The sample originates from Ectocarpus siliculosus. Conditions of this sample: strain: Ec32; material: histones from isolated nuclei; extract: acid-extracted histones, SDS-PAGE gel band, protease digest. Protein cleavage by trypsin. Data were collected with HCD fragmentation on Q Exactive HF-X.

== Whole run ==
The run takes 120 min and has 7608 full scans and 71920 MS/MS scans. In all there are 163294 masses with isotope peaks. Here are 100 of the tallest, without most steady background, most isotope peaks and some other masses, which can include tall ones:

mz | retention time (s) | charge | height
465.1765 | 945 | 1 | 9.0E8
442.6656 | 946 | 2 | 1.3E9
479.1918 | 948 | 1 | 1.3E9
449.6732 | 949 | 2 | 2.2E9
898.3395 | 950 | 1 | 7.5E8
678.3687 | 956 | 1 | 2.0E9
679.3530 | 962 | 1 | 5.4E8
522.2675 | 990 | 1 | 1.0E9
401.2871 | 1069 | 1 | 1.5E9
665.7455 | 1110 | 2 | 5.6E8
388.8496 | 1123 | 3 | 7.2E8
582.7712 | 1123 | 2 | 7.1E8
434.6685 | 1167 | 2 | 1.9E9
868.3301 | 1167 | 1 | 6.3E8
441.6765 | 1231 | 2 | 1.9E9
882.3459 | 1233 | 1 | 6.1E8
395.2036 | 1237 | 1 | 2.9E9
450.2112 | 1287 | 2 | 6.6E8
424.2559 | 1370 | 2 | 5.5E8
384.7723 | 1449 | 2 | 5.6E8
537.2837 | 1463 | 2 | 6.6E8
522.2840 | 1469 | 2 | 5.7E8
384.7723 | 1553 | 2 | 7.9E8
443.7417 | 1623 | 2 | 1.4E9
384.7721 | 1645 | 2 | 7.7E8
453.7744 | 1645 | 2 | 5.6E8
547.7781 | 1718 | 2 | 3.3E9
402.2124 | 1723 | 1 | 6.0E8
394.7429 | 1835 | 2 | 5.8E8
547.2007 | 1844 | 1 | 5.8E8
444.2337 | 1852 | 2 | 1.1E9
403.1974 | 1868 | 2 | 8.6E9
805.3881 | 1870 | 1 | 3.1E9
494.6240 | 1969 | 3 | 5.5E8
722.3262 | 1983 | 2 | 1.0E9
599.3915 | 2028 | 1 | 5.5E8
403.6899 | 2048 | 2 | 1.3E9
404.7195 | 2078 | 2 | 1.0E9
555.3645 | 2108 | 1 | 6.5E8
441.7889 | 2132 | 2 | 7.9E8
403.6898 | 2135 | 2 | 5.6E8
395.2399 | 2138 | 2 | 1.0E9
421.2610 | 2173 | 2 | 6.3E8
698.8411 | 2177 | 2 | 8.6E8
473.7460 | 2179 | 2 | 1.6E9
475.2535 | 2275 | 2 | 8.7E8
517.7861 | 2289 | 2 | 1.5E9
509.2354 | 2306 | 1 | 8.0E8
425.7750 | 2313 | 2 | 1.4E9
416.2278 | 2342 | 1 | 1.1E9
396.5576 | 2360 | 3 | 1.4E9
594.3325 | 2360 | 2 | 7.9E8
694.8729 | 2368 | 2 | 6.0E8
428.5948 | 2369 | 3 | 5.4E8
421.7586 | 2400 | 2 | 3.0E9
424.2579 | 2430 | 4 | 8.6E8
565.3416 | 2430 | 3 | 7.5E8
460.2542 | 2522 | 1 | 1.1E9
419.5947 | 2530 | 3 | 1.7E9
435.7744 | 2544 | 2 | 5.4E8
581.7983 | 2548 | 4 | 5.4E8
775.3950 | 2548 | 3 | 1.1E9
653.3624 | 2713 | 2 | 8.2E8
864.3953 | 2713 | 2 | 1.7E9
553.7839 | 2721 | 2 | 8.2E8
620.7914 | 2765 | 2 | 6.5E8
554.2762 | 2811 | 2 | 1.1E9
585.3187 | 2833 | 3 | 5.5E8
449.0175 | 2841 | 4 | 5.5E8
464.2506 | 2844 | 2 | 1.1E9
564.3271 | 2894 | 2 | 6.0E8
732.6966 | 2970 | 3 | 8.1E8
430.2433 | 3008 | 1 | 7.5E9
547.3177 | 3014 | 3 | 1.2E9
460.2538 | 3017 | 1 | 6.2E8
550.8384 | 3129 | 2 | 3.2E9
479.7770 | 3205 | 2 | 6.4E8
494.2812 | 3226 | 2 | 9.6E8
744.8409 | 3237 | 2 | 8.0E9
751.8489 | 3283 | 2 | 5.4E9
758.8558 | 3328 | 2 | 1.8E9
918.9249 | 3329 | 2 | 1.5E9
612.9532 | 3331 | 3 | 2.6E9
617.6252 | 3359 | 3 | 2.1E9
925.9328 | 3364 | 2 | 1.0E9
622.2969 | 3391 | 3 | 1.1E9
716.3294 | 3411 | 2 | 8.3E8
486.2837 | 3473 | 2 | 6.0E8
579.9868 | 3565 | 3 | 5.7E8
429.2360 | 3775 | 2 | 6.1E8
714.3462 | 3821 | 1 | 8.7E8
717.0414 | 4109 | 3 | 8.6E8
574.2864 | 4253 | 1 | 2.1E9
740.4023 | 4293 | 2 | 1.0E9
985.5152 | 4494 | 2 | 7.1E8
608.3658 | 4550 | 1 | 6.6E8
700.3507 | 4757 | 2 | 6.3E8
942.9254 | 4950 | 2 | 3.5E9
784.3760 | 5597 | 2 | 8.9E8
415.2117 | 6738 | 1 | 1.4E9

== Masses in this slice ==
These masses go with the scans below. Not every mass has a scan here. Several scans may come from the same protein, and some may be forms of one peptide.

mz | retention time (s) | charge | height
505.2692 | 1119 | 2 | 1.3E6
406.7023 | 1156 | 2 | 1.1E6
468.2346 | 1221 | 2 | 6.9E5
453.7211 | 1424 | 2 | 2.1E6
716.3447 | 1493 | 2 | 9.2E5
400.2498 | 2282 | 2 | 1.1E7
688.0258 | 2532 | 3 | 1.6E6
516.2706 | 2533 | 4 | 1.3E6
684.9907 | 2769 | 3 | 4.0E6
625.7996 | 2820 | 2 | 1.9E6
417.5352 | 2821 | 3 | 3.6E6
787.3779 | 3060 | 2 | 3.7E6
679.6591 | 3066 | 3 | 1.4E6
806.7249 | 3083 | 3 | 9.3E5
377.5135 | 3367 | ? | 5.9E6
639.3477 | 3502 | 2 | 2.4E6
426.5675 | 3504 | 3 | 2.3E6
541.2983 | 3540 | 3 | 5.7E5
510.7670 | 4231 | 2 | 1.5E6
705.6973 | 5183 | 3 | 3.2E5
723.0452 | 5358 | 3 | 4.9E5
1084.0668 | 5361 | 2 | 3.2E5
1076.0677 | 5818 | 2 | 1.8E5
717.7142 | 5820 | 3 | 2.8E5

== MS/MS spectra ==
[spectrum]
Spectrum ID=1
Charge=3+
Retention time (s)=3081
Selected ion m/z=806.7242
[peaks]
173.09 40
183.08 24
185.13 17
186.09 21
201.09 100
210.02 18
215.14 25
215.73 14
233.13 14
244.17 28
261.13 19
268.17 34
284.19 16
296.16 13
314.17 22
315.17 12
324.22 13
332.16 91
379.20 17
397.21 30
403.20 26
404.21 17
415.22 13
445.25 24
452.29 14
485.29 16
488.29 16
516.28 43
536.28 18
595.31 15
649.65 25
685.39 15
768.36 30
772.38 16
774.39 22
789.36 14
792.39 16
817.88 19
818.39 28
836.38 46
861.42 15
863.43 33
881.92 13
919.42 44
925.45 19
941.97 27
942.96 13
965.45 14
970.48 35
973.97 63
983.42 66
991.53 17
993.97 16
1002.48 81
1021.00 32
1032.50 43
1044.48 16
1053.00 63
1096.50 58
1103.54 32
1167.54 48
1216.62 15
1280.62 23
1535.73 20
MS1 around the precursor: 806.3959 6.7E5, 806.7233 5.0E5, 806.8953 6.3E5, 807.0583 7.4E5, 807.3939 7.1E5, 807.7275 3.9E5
Proposed peptide: EAITGPSQVDENWKAQQEM(+15.99)LK
Confidence: 0.99
From: Uncharacterized protein (Esi_0228_0036, D7FS75)
Peak identities: 536.28 -> y4; 792.39 -> y6; 863.43 -> y7; 991.53 -> y8; 1535.73 -> y12; 768.36 -> y12++; 817.88 -> y13++; 881.92 -> y14++; 925.45 -> y15++; 973.97 -> y16++; 1002.48 -> y17++; 1053.00 -> y18++; 201.09 -> b2; 314.17 -> b3; 415.22 -> b4; 941.97 -> b17++; 774.39 -> y6-H2O; 965.45 -> y16-NH3++; 970.48 -> y17-CH4SO++; 993.97 -> y17-NH3++; 1044.48 -> y18-NH3++; 183.08 -> b2-H2O; 296.16 -> b3-H2O; 397.21 -> b4-H2O; 173.09 -> a2; 185.13 -> int. AI; 215.14 -> int. IT; 233.13 -> int. M(+15.99)L-CO; 261.13 -> int. M(+15.99)L

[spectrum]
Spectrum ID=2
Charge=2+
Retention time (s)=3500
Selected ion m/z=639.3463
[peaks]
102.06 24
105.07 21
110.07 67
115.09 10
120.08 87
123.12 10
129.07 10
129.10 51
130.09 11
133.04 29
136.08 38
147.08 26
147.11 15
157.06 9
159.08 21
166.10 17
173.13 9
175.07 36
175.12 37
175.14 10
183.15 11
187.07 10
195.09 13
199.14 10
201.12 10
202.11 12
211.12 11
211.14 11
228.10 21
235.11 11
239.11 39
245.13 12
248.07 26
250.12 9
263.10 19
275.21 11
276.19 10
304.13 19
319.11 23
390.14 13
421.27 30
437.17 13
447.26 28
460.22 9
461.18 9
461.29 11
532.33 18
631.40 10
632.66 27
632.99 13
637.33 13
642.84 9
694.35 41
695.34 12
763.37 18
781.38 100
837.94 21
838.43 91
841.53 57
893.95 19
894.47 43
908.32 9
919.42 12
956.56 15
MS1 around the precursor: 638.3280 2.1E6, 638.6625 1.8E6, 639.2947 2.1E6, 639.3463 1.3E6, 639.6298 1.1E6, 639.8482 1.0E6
Proposed peptide: SSFDPLVAWKK
Confidence: 0.99
From: Uncharacterized protein (Esi_0228_0036, D7FS75)
Peak identities: 147.11 -> y1; 275.21 -> y2; 461.29 -> y3; 532.33 -> y4; 631.40 -> y5; 841.53 -> y7; 421.27 -> y7++; 956.56 -> y8; 175.07 -> b2; 437.17 -> b4; 129.10 -> y1-H2O; 130.09 -> y1-NH3; 157.06 -> b2-H2O; 304.13 -> b3-H2O; 147.08 -> a2; 120.08 -> imm. F

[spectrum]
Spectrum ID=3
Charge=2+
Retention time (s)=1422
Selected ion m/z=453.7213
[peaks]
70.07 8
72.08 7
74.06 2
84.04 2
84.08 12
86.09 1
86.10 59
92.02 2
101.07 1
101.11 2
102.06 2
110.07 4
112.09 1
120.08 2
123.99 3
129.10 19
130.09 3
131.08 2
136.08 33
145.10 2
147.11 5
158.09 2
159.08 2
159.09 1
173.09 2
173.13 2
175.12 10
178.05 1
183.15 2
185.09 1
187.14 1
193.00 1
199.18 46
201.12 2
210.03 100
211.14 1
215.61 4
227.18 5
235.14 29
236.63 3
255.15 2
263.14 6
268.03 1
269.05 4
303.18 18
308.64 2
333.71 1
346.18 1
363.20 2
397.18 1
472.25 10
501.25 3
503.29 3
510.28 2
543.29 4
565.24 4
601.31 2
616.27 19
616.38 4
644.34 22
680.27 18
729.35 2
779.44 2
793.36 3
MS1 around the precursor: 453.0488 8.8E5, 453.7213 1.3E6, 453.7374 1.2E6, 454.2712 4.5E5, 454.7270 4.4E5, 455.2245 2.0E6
Proposed peptide: LIDM(+15.99)DQR
Confidence: 0.99
From: Uncharacterized protein (Esi_0011_0194, D8LCS1)
Peak identities: 175.12 -> y1; 303.18 -> y2; 565.24 -> y4; 680.27 -> y5; 793.36 -> y6; 397.18 -> y6++; 227.18 -> b2; 158.09 -> y1-NH3; 501.25 -> y4-CH4SO; 616.27 -> y5-CH4SO; 729.35 -> y6-CH4SO; 199.18 -> a2; 84.04 -> imm. Q-NH3; 86.10 -> imm. L/I; 101.07 -> imm. Q; 112.09 -> imm. R-NH3

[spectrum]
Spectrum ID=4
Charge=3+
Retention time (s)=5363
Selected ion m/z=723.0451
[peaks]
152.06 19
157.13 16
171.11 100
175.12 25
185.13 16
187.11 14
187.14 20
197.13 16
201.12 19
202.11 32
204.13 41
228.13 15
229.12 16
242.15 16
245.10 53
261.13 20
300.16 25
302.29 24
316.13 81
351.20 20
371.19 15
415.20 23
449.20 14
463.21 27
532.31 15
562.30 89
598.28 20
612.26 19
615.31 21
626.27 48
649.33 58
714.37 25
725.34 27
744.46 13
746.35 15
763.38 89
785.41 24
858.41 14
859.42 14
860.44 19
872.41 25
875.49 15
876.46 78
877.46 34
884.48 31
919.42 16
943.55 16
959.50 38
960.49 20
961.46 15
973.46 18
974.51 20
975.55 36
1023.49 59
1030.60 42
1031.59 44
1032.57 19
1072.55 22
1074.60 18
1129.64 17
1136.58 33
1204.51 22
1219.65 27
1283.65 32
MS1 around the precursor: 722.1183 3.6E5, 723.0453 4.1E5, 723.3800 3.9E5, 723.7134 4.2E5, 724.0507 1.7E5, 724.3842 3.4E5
Proposed peptide: AVVGSSLGNVFLM(+15.99)LNSPNFGK
Confidence: 0.99
From: Uncharacterized protein (Esi_0011_0194, D8LCS1)
Peak identities: 204.13 -> y2; 351.20 -> y3; 562.30 -> y5; 649.33 -> y6; 763.38 -> y7; 876.46 -> y8; 1023.49 -> y9; 1136.58 -> y10; 1283.65 -> y11; 877.46 -> y16++; 171.11 -> b2; 785.41 -> b9; 884.48 -> b10; 187.11 -> y2-NH3; 746.35 -> y7-NH3; 959.50 -> y9-CH4SO; 1219.65 -> y11-CH4SO

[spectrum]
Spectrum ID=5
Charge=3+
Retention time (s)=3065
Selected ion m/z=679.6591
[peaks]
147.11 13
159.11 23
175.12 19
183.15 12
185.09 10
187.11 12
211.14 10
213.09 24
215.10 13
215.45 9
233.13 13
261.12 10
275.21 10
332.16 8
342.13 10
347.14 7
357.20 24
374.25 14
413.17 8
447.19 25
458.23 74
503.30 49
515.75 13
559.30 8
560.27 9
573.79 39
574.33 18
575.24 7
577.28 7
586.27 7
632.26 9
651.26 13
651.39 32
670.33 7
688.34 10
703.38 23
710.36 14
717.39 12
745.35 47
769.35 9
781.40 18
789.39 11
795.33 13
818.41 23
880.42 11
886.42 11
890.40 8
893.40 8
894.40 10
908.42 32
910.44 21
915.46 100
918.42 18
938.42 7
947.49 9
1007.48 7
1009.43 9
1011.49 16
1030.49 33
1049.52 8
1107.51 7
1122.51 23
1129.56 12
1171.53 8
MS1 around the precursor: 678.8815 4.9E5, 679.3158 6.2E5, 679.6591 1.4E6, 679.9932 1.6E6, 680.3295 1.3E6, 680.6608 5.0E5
Proposed peptide: LPYADQGYVDPDEAPMKK
Confidence: 0.98
From: Uncharacterized protein (Esi_0228_0036, D7FS75)
Peak identities: 147.11 -> y1; 275.21 -> y2; 503.30 -> y4; 574.33 -> y5; 703.38 -> y6; 818.41 -> y7; 915.46 -> y8; 458.23 -> y8++; 1030.49 -> y9; 515.75 -> y9++; 1129.56 -> y10; 211.14 -> b2; 560.27 -> b5; 745.35 -> b7; 908.42 -> b8; 1007.48 -> b9; 1122.51 -> b10; 890.40 -> b8-H2O; 183.15 -> a2; 880.42 -> a8; 185.09 -> int. DP-CO; 187.11 -> int. VD-CO; 213.09 -> int. DP; 215.10 -> int. VD; 233.13 -> int. PY-CO; 261.12 -> int. PY; 332.16 -> int. PYA; 342.13 -> int. PDE; 357.20 -> int. PMK; 413.17 -> int. PDEA; 447.19 -> int. PYAD; 575.24 -> int. PYADQ

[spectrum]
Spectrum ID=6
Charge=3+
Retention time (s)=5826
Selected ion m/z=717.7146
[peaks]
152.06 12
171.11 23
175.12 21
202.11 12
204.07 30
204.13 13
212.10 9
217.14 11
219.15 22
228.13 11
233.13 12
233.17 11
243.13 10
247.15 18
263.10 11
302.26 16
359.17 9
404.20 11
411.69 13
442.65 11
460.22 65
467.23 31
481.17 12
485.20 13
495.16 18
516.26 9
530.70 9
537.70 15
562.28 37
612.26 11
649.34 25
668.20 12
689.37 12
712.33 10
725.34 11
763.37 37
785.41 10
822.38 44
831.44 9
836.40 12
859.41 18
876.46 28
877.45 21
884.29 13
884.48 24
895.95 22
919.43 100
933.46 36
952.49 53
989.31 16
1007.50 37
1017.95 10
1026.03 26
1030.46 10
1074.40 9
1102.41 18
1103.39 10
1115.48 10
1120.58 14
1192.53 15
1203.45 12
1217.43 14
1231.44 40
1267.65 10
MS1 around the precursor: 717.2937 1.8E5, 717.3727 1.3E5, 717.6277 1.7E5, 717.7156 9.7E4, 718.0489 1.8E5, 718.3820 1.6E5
Relative to scan 4, the neutral mass is about 15.99 Da lighter. Shared peaks include scan 4's b2, b9, b10, y2, y6, y7 and y8. Moved by the same mass: scan 4's y9 to 1007.50, y10 to 1120.58, y11 to 1267.65.
Proposed peptide: AVVGSSLGNVFLMLNSPNFGK
Confidence: 0.99
From: Uncharacterized protein (Esi_0011_0194, D8LCS1)
Peak identities: 204.13 -> y2; 233.13 -> y4++; 649.34 -> y6; 763.37 -> y7; 876.46 -> y8; 1007.50 -> y9; 1120.58 -> y10; 1267.65 -> y11; 171.11 -> b2; 785.41 -> b9; 884.48 -> b10

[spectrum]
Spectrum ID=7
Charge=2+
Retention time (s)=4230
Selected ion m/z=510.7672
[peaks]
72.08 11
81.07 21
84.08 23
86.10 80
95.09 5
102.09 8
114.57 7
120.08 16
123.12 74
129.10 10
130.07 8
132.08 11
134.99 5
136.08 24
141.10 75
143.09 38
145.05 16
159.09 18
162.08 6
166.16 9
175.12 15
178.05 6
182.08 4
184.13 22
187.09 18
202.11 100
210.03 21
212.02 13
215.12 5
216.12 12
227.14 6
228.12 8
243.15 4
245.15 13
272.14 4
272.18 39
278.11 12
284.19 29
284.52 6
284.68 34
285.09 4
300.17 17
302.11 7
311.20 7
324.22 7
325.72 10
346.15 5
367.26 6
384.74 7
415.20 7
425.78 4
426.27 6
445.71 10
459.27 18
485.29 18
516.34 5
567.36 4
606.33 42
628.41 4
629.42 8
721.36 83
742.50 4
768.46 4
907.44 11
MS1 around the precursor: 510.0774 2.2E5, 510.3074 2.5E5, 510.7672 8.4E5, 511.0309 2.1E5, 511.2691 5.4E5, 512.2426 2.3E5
Proposed peptide: LWDFGLNR
Confidence: 0.99
From: Uncharacterized protein (Esi_0228_0036, D7FS75)
Peak identities: 175.12 -> y1; 459.27 -> y4; 606.33 -> y5; 721.36 -> y6; 907.44 -> y7; 300.17 -> b2; 415.20 -> b3; 272.14 -> y2-NH3; 445.71 -> y7-NH3++; 272.18 -> a2; 86.10 -> imm. L/I; 120.08 -> imm. F; 159.09 -> imm. W

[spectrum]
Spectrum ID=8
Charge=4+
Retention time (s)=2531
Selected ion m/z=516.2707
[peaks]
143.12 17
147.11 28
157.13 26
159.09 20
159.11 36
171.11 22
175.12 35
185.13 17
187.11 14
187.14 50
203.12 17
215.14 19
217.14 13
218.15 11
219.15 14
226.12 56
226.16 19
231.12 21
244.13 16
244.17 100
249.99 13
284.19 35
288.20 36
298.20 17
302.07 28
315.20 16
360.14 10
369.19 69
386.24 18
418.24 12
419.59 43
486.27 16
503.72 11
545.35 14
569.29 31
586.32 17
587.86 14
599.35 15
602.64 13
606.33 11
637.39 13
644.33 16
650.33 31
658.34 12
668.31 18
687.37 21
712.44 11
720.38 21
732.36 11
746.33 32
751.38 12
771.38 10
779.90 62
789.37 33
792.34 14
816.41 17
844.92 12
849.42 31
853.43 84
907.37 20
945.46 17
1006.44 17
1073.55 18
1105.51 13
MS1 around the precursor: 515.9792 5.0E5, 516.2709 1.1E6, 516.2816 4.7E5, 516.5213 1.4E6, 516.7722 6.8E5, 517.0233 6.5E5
Proposed peptide: IGSVFGWNKKEETAEAAPK
Confidence: 0.99
From: Uncharacterized protein (Esi_0228_0036, D7FS75)
Peak identities: 147.11 -> y1; 244.17 -> y2; 315.20 -> y3; 386.24 -> y4; 586.32 -> y6; 687.37 -> y7; 816.41 -> y8; 945.46 -> y9; 1073.55 -> y10; 751.38 -> y13++; 779.90 -> y14++; 853.43 -> y15++; 569.29 -> y15+++; 650.33 -> y18+++; 171.11 -> b2; 226.16 -> y2-H2O; 771.38 -> y14-NH3++; 844.92 -> y15-NH3++; 486.27 -> b5-H2O; 143.12 -> a2; 226.12 -> int. GSV-H2O; 244.13 -> int. GSV; 360.14 -> int. EET; 159.09 -> imm. W

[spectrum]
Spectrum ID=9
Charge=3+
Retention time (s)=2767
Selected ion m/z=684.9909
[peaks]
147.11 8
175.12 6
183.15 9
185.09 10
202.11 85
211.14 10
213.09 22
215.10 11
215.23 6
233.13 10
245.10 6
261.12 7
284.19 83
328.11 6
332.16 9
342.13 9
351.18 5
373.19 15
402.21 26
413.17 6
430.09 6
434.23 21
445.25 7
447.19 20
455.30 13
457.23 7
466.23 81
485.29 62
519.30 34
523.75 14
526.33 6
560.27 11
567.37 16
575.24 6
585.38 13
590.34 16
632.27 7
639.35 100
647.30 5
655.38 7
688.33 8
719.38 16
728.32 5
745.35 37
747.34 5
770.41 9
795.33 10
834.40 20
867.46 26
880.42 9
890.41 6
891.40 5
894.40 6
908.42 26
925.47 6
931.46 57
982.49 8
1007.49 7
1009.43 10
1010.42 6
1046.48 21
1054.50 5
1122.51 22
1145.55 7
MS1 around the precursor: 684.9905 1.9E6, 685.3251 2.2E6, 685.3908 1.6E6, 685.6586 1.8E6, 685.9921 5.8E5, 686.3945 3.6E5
Compared with scan 5, the neutral mass is about 16.00 Da heavier. Shared peaks include that scan's b2, b5, b7, b8, b9, b10 and y1. Moved by the same mass: scan 5's y4 to 519.30, y5 to 590.34, y6 to 719.38, y7 to 834.40, y8 to 931.46.
Proposed peptide: LPYADQGYVDPDEAPM(+15.99)KK
Confidence: 0.95
From: Uncharacterized protein (Esi_0228_0036, D7FS75)
Peak identities: 147.11 -> y1; 519.30 -> y4; 590.34 -> y5; 719.38 -> y6; 834.40 -> y7; 931.46 -> y8; 466.23 -> y8++; 1046.48 -> y9; 523.75 -> y9++; 1145.55 -> y10; 747.34 -> y13++; 647.30 -> y17+++; 211.14 -> b2; 560.27 -> b5; 688.33 -> b6; 745.35 -> b7; 908.42 -> b8; 1007.49 -> b9; 1122.51 -> b10; 455.30 -> y4-CH4SO; 526.33 -> y5-CH4SO; 655.38 -> y6-CH4SO; 351.18 -> y6-H2O++; 867.46 -> y8-CH4SO; 434.23 -> y8-CH4SO++; 457.23 -> y8-H2O++; 982.49 -> y9-CH4SO; 728.32 -> b7-NH3; 890.41 -> b8-H2O; 891.40 -> b8-NH3; 183.15 -> a2; 880.42 -> a8; 328.11 -> int. DPD; 332.16 -> int. PYA; 342.13 -> int. PDE; 373.19 -> int. PM(+15.99)K; 413.17 -> int. PDEA; 447.19 -> int. PYAD; 575.24 -> int. PYADQ; 632.27 -> int. PYADQG

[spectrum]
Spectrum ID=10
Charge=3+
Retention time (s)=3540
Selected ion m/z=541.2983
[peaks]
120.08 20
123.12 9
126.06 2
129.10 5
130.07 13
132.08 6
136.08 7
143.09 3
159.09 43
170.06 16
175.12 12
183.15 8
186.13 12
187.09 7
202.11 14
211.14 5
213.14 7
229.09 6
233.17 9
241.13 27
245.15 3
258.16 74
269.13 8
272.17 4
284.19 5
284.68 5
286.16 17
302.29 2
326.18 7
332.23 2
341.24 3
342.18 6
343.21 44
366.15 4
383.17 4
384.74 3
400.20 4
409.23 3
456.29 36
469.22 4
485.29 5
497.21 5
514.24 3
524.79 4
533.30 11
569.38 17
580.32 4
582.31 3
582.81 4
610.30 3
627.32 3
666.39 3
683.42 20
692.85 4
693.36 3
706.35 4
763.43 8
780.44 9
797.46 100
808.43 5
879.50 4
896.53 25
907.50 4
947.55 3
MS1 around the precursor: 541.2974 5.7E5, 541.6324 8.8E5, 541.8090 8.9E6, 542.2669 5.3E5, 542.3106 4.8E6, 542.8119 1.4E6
Proposed peptide: FLADVEALSSSAVGKK
Confidence: 0.40
From: Uncharacterized protein (Esi_0011_0194, D8LCS1), if the peptide is right
Peak identities: 332.23 -> y3; 763.43 -> y8; 947.55 -> y10; 129.10 -> y1-H2O; 233.17 -> a2; 120.08 -> imm. F
Probably mixed in: WVNNLLPAR, charge 2, m/z 541.81; its peaks: 175.12 -> y1; 286.16 -> b2; 343.21 -> y3; 400.20 -> b3; 456.29 -> y4; 514.24 -> b4; 569.38 -> y5; 627.32 -> b5; 683.42 -> y6; 797.46 -> y7; 896.53 -> y8

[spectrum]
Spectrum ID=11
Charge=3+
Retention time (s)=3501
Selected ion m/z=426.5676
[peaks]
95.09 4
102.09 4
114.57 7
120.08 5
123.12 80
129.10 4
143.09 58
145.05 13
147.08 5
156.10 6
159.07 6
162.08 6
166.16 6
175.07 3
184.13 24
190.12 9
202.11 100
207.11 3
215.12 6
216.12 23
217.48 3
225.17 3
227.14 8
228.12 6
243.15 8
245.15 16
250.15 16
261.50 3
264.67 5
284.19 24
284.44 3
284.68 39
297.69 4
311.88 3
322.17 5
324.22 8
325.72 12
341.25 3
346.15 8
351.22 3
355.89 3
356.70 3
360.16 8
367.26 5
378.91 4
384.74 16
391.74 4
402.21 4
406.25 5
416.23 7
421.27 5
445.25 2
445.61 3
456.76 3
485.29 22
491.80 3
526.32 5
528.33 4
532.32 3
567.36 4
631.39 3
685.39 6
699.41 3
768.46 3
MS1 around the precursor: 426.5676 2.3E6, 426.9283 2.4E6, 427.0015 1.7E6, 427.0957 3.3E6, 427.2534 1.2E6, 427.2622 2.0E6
The same neutral mass as scan 2, in a different charge state and at about the same time. Shared peaks include scan 2's b2, y4, y5 and y7++.
Proposed peptide: SSFDPLVAWKK
Confidence: 0.90
From: Uncharacterized protein (Esi_0228_0036, D7FS75)
Peak identities: 532.32 -> y4; 631.39 -> y5; 421.27 -> y7++; 175.07 -> b2; 129.10 -> y1-H2O; 147.08 -> a2; 120.08 -> imm. F

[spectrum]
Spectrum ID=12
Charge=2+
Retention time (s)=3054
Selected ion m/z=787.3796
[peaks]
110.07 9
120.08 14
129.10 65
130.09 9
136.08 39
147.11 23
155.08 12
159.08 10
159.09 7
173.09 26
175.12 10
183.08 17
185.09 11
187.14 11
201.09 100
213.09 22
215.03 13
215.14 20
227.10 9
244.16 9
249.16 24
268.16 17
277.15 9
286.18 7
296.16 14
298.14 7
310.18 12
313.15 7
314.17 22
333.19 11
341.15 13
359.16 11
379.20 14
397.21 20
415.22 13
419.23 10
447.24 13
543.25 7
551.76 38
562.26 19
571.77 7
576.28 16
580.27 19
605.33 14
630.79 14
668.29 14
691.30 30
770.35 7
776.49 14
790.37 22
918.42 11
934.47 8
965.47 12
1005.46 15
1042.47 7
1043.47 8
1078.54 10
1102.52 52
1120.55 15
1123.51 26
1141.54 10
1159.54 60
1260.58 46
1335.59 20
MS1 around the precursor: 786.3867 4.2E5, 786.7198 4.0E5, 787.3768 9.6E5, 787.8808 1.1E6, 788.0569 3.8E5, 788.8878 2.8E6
Compared with scan 1, this peptide measures about 844.41 Da lighter. The peaks in common include that scan's b2, b3 and b4. Shifted by that mass, divided by the ion's charge: scan 1's y16++ to 551.76 (y9++ here), y17++ to 580.27 (y10++ here), y18++ to 630.79 (y11++ here).
Proposed peptide: EAITGPSQVDENWK
Confidence: 0.99
From: Uncharacterized protein (Esi_0228_0036, D7FS75)
Peak identities: 147.11 -> y1; 333.19 -> y2; 447.24 -> y3; 576.28 -> y4; 691.30 -> y5; 790.37 -> y6; 918.42 -> y7; 1005.46 -> y8; 1102.52 -> y9; 551.76 -> y9++; 1159.54 -> y10; 580.27 -> y10++; 1260.58 -> y11; 630.79 -> y11++; 201.09 -> b2; 314.17 -> b3; 415.22 -> b4; 129.10 -> y1-H2O; 130.09 -> y1-NH3; 543.25 -> y9-NH3++; 183.08 -> b2-H2O; 296.16 -> b3-H2O; 397.21 -> b4-H2O; 173.09 -> a2; 286.18 -> a3; 155.08 -> int. GP; 159.08 -> int. TG; 185.09 -> int. PS; 187.14 -> int. IT-CO; 215.14 -> int. IT; 313.15 -> int. PSQ; 159.09 -> imm. W

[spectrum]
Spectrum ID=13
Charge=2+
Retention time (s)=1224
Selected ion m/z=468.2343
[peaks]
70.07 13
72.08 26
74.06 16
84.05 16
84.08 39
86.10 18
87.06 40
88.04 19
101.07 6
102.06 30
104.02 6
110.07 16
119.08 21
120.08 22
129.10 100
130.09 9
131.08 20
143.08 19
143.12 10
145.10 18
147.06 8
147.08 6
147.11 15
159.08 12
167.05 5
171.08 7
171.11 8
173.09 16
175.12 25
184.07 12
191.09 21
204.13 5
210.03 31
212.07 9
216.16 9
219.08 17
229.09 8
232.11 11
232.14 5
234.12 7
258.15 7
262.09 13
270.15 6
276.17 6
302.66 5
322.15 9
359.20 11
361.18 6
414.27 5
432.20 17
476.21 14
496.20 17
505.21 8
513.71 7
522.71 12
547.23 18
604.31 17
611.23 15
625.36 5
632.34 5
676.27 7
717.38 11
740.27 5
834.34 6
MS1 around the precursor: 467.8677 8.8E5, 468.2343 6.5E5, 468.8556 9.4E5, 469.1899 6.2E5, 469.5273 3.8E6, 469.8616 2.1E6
Proposed peptide: SMLKDEGR
Confidence: 0.99
From: Uncharacterized protein (Esi_0011_0194, D8LCS1)
Peak identities: 175.12 -> y1; 232.14 -> y2; 361.18 -> y3; 476.21 -> y4; 604.31 -> y5; 302.66 -> y5++; 359.20 -> y6++; 219.08 -> b2; 191.09 -> a2; 84.05 -> imm. E-H2O; 84.08 -> imm. K-NH3; 86.10 -> imm. L/I; 88.04 -> imm. D; 102.06 -> imm. E

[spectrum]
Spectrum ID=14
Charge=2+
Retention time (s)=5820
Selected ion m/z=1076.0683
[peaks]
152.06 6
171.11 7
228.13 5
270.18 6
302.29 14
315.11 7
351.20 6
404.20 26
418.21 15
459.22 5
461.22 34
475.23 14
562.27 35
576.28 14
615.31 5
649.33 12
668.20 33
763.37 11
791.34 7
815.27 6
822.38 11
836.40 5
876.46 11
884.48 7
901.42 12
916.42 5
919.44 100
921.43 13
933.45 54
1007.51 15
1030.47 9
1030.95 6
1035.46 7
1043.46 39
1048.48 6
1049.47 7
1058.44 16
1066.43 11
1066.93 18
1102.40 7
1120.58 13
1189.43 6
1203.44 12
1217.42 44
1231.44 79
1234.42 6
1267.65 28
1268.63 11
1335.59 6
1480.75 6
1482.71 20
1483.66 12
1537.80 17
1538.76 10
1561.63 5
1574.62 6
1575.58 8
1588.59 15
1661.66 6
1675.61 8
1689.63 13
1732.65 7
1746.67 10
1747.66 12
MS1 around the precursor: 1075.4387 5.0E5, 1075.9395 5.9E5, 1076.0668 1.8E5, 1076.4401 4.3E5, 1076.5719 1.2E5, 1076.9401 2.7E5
Same neutral mass as scan 6, at another charge and at about the same time. The peaks in common include that scan's b2, b10, y6, y7, y8, y9, y10 and y11.
Proposed peptide: AVVGSSLGNVFLMLNSPNFGK
Confidence: 0.90
From: Uncharacterized protein (Esi_0011_0194, D8LCS1)
Peak identities: 351.20 -> y3; 649.33 -> y6; 763.37 -> y7; 876.46 -> y8; 1007.51 -> y9; 1120.58 -> y10; 1267.65 -> y11; 1480.75 -> y13; 171.11 -> b2; 270.18 -> b3; 884.48 -> b10

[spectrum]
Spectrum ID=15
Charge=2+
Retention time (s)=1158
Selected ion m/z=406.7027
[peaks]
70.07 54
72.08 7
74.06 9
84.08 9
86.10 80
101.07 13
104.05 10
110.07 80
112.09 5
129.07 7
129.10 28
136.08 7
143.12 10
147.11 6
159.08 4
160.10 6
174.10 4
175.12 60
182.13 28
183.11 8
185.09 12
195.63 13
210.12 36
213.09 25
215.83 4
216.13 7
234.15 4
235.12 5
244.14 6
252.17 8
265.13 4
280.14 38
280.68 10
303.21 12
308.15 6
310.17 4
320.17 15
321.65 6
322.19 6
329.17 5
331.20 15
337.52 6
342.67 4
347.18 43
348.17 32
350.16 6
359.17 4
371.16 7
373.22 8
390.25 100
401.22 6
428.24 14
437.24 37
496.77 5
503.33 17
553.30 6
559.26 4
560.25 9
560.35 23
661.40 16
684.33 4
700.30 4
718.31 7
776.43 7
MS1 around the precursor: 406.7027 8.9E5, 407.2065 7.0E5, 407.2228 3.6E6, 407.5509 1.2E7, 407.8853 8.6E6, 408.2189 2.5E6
Proposed peptide: GAMDKYK
Confidence: 0.25
From: Uncharacterized protein (Esi_0228_0036, D7FS75), if the peptide is right
Peak identities: 147.11 -> y1; 310.17 -> y2; 553.30 -> y4; 684.33 -> y5; 342.67 -> y5++; 129.07 -> b2; 129.10 -> y1-H2O; 101.07 -> a2; 84.08 -> imm. K-NH3; 104.05 -> imm. M; 136.08 -> imm. Y

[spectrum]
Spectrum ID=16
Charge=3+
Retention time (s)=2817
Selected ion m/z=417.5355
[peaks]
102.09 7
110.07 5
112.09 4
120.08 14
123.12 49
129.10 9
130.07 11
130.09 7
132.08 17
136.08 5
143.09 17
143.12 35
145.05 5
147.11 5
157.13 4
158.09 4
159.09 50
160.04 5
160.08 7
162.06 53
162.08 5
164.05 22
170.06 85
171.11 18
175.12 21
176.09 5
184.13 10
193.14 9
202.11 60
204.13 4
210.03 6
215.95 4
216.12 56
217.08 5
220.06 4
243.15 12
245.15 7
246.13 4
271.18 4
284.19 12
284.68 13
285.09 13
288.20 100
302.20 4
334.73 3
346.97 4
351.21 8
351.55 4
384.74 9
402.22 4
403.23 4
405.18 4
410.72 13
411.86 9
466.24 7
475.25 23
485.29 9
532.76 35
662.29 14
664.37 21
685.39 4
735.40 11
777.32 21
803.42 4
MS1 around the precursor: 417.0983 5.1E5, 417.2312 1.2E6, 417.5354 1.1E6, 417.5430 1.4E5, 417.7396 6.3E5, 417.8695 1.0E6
Proposed peptide: WDEGGRFDLR
Confidence: 0.99
From: Uncharacterized protein (Esi_0228_0036, D7FS75)
Peak identities: 175.12 -> y1; 288.20 -> y2; 403.23 -> y3; 410.72 -> y7++; 475.25 -> y8++; 532.76 -> y9++; 158.09 -> y1-NH3; 271.18 -> y2-NH3; 803.42 -> y7-NH3; 466.24 -> y8-H2O++; 411.86 -> precursor-NH3+++; 112.09 -> imm. R-NH3; 120.08 -> imm. F; 159.09 -> imm. W

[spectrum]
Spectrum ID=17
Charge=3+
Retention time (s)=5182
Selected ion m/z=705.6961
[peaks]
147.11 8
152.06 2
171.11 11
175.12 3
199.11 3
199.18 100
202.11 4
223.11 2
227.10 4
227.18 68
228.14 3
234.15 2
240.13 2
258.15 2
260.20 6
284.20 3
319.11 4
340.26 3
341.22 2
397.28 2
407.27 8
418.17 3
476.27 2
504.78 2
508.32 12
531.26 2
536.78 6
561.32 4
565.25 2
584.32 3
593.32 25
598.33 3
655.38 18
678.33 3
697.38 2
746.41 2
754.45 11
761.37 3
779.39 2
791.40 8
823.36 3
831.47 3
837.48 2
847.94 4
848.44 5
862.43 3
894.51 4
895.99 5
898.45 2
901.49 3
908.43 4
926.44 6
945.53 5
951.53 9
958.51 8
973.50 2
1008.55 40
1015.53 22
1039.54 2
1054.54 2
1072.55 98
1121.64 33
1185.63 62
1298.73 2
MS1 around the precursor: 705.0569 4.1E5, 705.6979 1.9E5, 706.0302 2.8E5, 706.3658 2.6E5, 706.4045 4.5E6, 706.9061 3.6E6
Proposed peptide: GLSYLGVDDPDRLFGYLSK
Confidence: 0.70
From: Uncharacterized protein (Esi_0540_0012, D7G438), if the peptide is right
Peak identities: 147.11 -> y1; 234.15 -> y2; 598.33 -> y10++; 791.40 -> y14++; 847.94 -> y15++; 171.11 -> b2; 258.15 -> b3; 240.13 -> b3-H2O; 848.44 -> y15++ isotope
Probably mixed in: LIIGGGM(+15.99)VFTFLK, charge 2, m/z 706.40; its peaks: 227.18 -> b2; 260.20 -> y2; 340.26 -> b3; 397.28 -> b4; 407.27 -> y3; 655.38 -> y5; 754.45 -> y6; 901.49 -> y7; 958.51 -> y8; 1015.53 -> y9; 1072.55 -> y10; 1185.63 -> y11; 1298.73 -> y12

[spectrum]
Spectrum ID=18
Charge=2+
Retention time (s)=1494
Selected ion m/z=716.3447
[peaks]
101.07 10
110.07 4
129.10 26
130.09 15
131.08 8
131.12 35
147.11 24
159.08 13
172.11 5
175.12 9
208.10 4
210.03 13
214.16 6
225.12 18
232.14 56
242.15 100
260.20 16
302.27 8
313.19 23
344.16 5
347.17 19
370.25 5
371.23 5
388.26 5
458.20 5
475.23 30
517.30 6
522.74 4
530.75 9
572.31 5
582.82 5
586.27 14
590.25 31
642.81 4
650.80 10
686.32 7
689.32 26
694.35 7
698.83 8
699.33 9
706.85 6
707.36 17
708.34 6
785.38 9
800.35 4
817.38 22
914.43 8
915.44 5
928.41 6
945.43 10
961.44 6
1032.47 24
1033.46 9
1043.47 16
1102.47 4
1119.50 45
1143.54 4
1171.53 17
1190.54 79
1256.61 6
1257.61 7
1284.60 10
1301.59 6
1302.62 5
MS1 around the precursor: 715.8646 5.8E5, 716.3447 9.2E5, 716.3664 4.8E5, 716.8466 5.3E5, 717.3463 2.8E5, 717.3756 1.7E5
Proposed peptide: LQASSQQVDQN(+0.98)GR
Confidence: 0.99
From: Uncharacterized protein (Esi_0011_0194, D8LCS1)
Peak identities: 175.12 -> y1; 232.14 -> y2; 347.17 -> y3; 475.23 -> y4; 590.25 -> y5; 689.32 -> y6; 817.38 -> y7; 945.43 -> y8; 1032.47 -> y9; 1119.50 -> y10; 1190.54 -> y11; 242.15 -> b2; 313.19 -> b3; 458.20 -> y4-NH3; 800.35 -> y7-NH3; 928.41 -> y8-NH3; 1102.47 -> y10-NH3; 650.80 -> y12-H2O++; 225.12 -> b2-NH3; 214.16 -> a2; 131.08 -> int. AS-CO; 159.08 -> int. AS; 344.16 -> int. SQQ; 101.07 -> imm. Q

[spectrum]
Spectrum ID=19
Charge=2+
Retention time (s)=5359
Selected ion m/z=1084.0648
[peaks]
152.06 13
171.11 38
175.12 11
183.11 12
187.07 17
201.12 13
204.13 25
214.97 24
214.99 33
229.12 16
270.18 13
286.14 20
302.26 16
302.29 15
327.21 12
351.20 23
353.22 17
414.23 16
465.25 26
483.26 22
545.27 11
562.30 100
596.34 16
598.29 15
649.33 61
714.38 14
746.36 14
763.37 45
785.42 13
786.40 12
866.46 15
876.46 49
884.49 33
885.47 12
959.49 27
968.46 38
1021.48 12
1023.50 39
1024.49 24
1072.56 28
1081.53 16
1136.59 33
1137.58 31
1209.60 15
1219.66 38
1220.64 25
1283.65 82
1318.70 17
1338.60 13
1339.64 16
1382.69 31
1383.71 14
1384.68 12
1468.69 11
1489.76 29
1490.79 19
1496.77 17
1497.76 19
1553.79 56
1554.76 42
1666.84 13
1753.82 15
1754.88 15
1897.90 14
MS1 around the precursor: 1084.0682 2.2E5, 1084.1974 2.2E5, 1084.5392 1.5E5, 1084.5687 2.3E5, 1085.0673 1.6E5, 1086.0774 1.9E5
Same neutral mass as scan 4, in a different charge state and at about the same time. Recurring here: scan 4's y3, y5, y6, y7, y8, y9, y10 and y11.
Proposed peptide: AVVGSSLGNVFLM(+15.99)LNSPNFGK
Confidence: 0.99
From: Uncharacterized protein (Esi_0011_0194, D8LCS1)
Peak identities: 204.13 -> y2; 351.20 -> y3; 465.25 -> y4; 562.30 -> y5; 649.33 -> y6; 763.37 -> y7; 876.46 -> y8; 1023.50 -> y9; 1136.59 -> y10; 1283.65 -> y11; 1496.77 -> y13; 1553.79 -> y14; 1666.84 -> y15; 171.11 -> b2; 270.18 -> b3; 327.21 -> b4; 414.23 -> b5; 785.42 -> b9; 884.49 -> b10; 545.27 -> y5-NH3; 746.36 -> y7-NH3; 483.26 -> b6-H2O; 596.34 -> b7-H2O; 866.46 -> b10-H2O; 183.11 -> int. SL-H2O; 201.12 -> int. SL; 1497.76 -> y13 isotope

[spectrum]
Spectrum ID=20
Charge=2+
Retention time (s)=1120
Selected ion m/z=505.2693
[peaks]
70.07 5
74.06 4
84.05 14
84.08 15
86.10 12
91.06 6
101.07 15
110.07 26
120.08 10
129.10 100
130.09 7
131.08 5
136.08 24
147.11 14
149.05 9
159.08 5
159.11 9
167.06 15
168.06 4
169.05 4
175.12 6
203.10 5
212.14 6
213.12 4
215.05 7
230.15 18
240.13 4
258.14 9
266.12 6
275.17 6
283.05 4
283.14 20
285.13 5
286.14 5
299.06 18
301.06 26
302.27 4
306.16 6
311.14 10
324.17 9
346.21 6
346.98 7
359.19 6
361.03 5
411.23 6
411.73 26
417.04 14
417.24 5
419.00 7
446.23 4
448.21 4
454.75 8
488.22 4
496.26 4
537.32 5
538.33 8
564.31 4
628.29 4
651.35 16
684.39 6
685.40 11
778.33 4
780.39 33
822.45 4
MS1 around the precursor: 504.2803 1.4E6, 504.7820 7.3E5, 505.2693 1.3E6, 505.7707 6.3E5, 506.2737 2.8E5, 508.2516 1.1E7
Proposed peptide: TKESFAAQK
Confidence: 0.99
From: Uncharacterized protein (Esi_0011_0194, D8LCS1)
Peak identities: 147.11 -> y1; 275.17 -> y2; 346.21 -> y3; 417.24 -> y4; 564.31 -> y5; 651.35 -> y6; 780.39 -> y7; 454.75 -> y8++; 230.15 -> b2; 359.19 -> b3; 446.23 -> b4; 129.10 -> y1-H2O; 130.09 -> y1-NH3; 258.14 -> y2-NH3; 212.14 -> b2-H2O; 213.12 -> b2-NH3; 74.06 -> a1; 496.26 -> precursor-H2O++; 84.05 -> imm. E-H2O; 84.08 -> imm. K-NH3; 101.07 -> imm. Q; 120.08 -> imm. F

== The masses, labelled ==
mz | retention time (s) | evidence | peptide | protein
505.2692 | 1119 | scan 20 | TKESFAAQK | Uncharacterized protein (D8LCS1)
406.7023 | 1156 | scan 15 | GAMDKYK (only a guess) | Uncharacterized protein (D7FS75), if the peptide is right
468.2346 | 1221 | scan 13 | SMLKDEGR | Uncharacterized protein (D8LCS1)
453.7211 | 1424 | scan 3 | LIDM(+15.99)DQR | Uncharacterized protein (D8LCS1)
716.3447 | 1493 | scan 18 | LQASSQQVDQN(+0.98)GR | Uncharacterized protein (D8LCS1)
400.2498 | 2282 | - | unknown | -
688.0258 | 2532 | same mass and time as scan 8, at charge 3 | IGSVFGWNKKEETAEAAPK | Uncharacterized protein (D7FS75)
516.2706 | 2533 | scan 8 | IGSVFGWNKKEETAEAAPK | Uncharacterized protein (D7FS75)
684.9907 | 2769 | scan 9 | LPYADQGYVDPDEAPM(+15.99)KK | Uncharacterized protein (D7FS75)
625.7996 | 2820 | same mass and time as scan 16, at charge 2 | WDEGGRFDLR | Uncharacterized protein (D7FS75)
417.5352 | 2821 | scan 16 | WDEGGRFDLR | Uncharacterized protein (D7FS75)
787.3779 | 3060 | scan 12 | EAITGPSQVDENWK | Uncharacterized protein (D7FS75)
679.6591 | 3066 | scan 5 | LPYADQGYVDPDEAPMKK | Uncharacterized protein (D7FS75)
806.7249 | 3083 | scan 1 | EAITGPSQVDENWKAQQEM(+15.99)LK | Uncharacterized protein (D7FS75)
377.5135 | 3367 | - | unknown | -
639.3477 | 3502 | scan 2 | SSFDPLVAWKK | Uncharacterized protein (D7FS75)
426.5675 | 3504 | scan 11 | SSFDPLVAWKK | Uncharacterized protein (D7FS75)
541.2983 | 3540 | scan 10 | FLADVEALSSSAVGKK (only a guess) | Uncharacterized protein (D8LCS1), if the peptide is right
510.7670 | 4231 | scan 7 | LWDFGLNR | Uncharacterized protein (D7FS75)
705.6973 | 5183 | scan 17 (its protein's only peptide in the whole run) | GLSYLGVDDPDRLFGYLSK (uncertain) | Uncharacterized protein (D7G438), if the peptide is right (rests on one peptide)
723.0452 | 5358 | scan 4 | AVVGSSLGNVFLM(+15.99)LNSPNFGK | Uncharacterized protein (D8LCS1)
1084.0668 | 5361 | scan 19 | AVVGSSLGNVFLM(+15.99)LNSPNFGK | Uncharacterized protein (D8LCS1)
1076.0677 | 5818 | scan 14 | AVVGSSLGNVFLMLNSPNFGK | Uncharacterized protein (D8LCS1)
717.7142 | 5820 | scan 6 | AVVGSSLGNVFLMLNSPNFGK | Uncharacterized protein (D8LCS1)

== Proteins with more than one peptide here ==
- Scans 1, 2, 5, 7, 8, 9, 11, 12 and 16: 7 peptides of Uncharacterized protein (Esi_0228_0036, D7FS75). These scans cover residues 46-74, 110-120 and 160-206 of its 232 residues. Scan 15 may belong here too.
- Scans 3, 4, 6, 13, 14, 18, 19 and 20: 5 peptides of Uncharacterized protein (Esi_0011_0194, D8LCS1). These scans cover residues 95-107, 119-139, 146-153 and 157-172 of its 249 residues. Scan 10 may belong here too.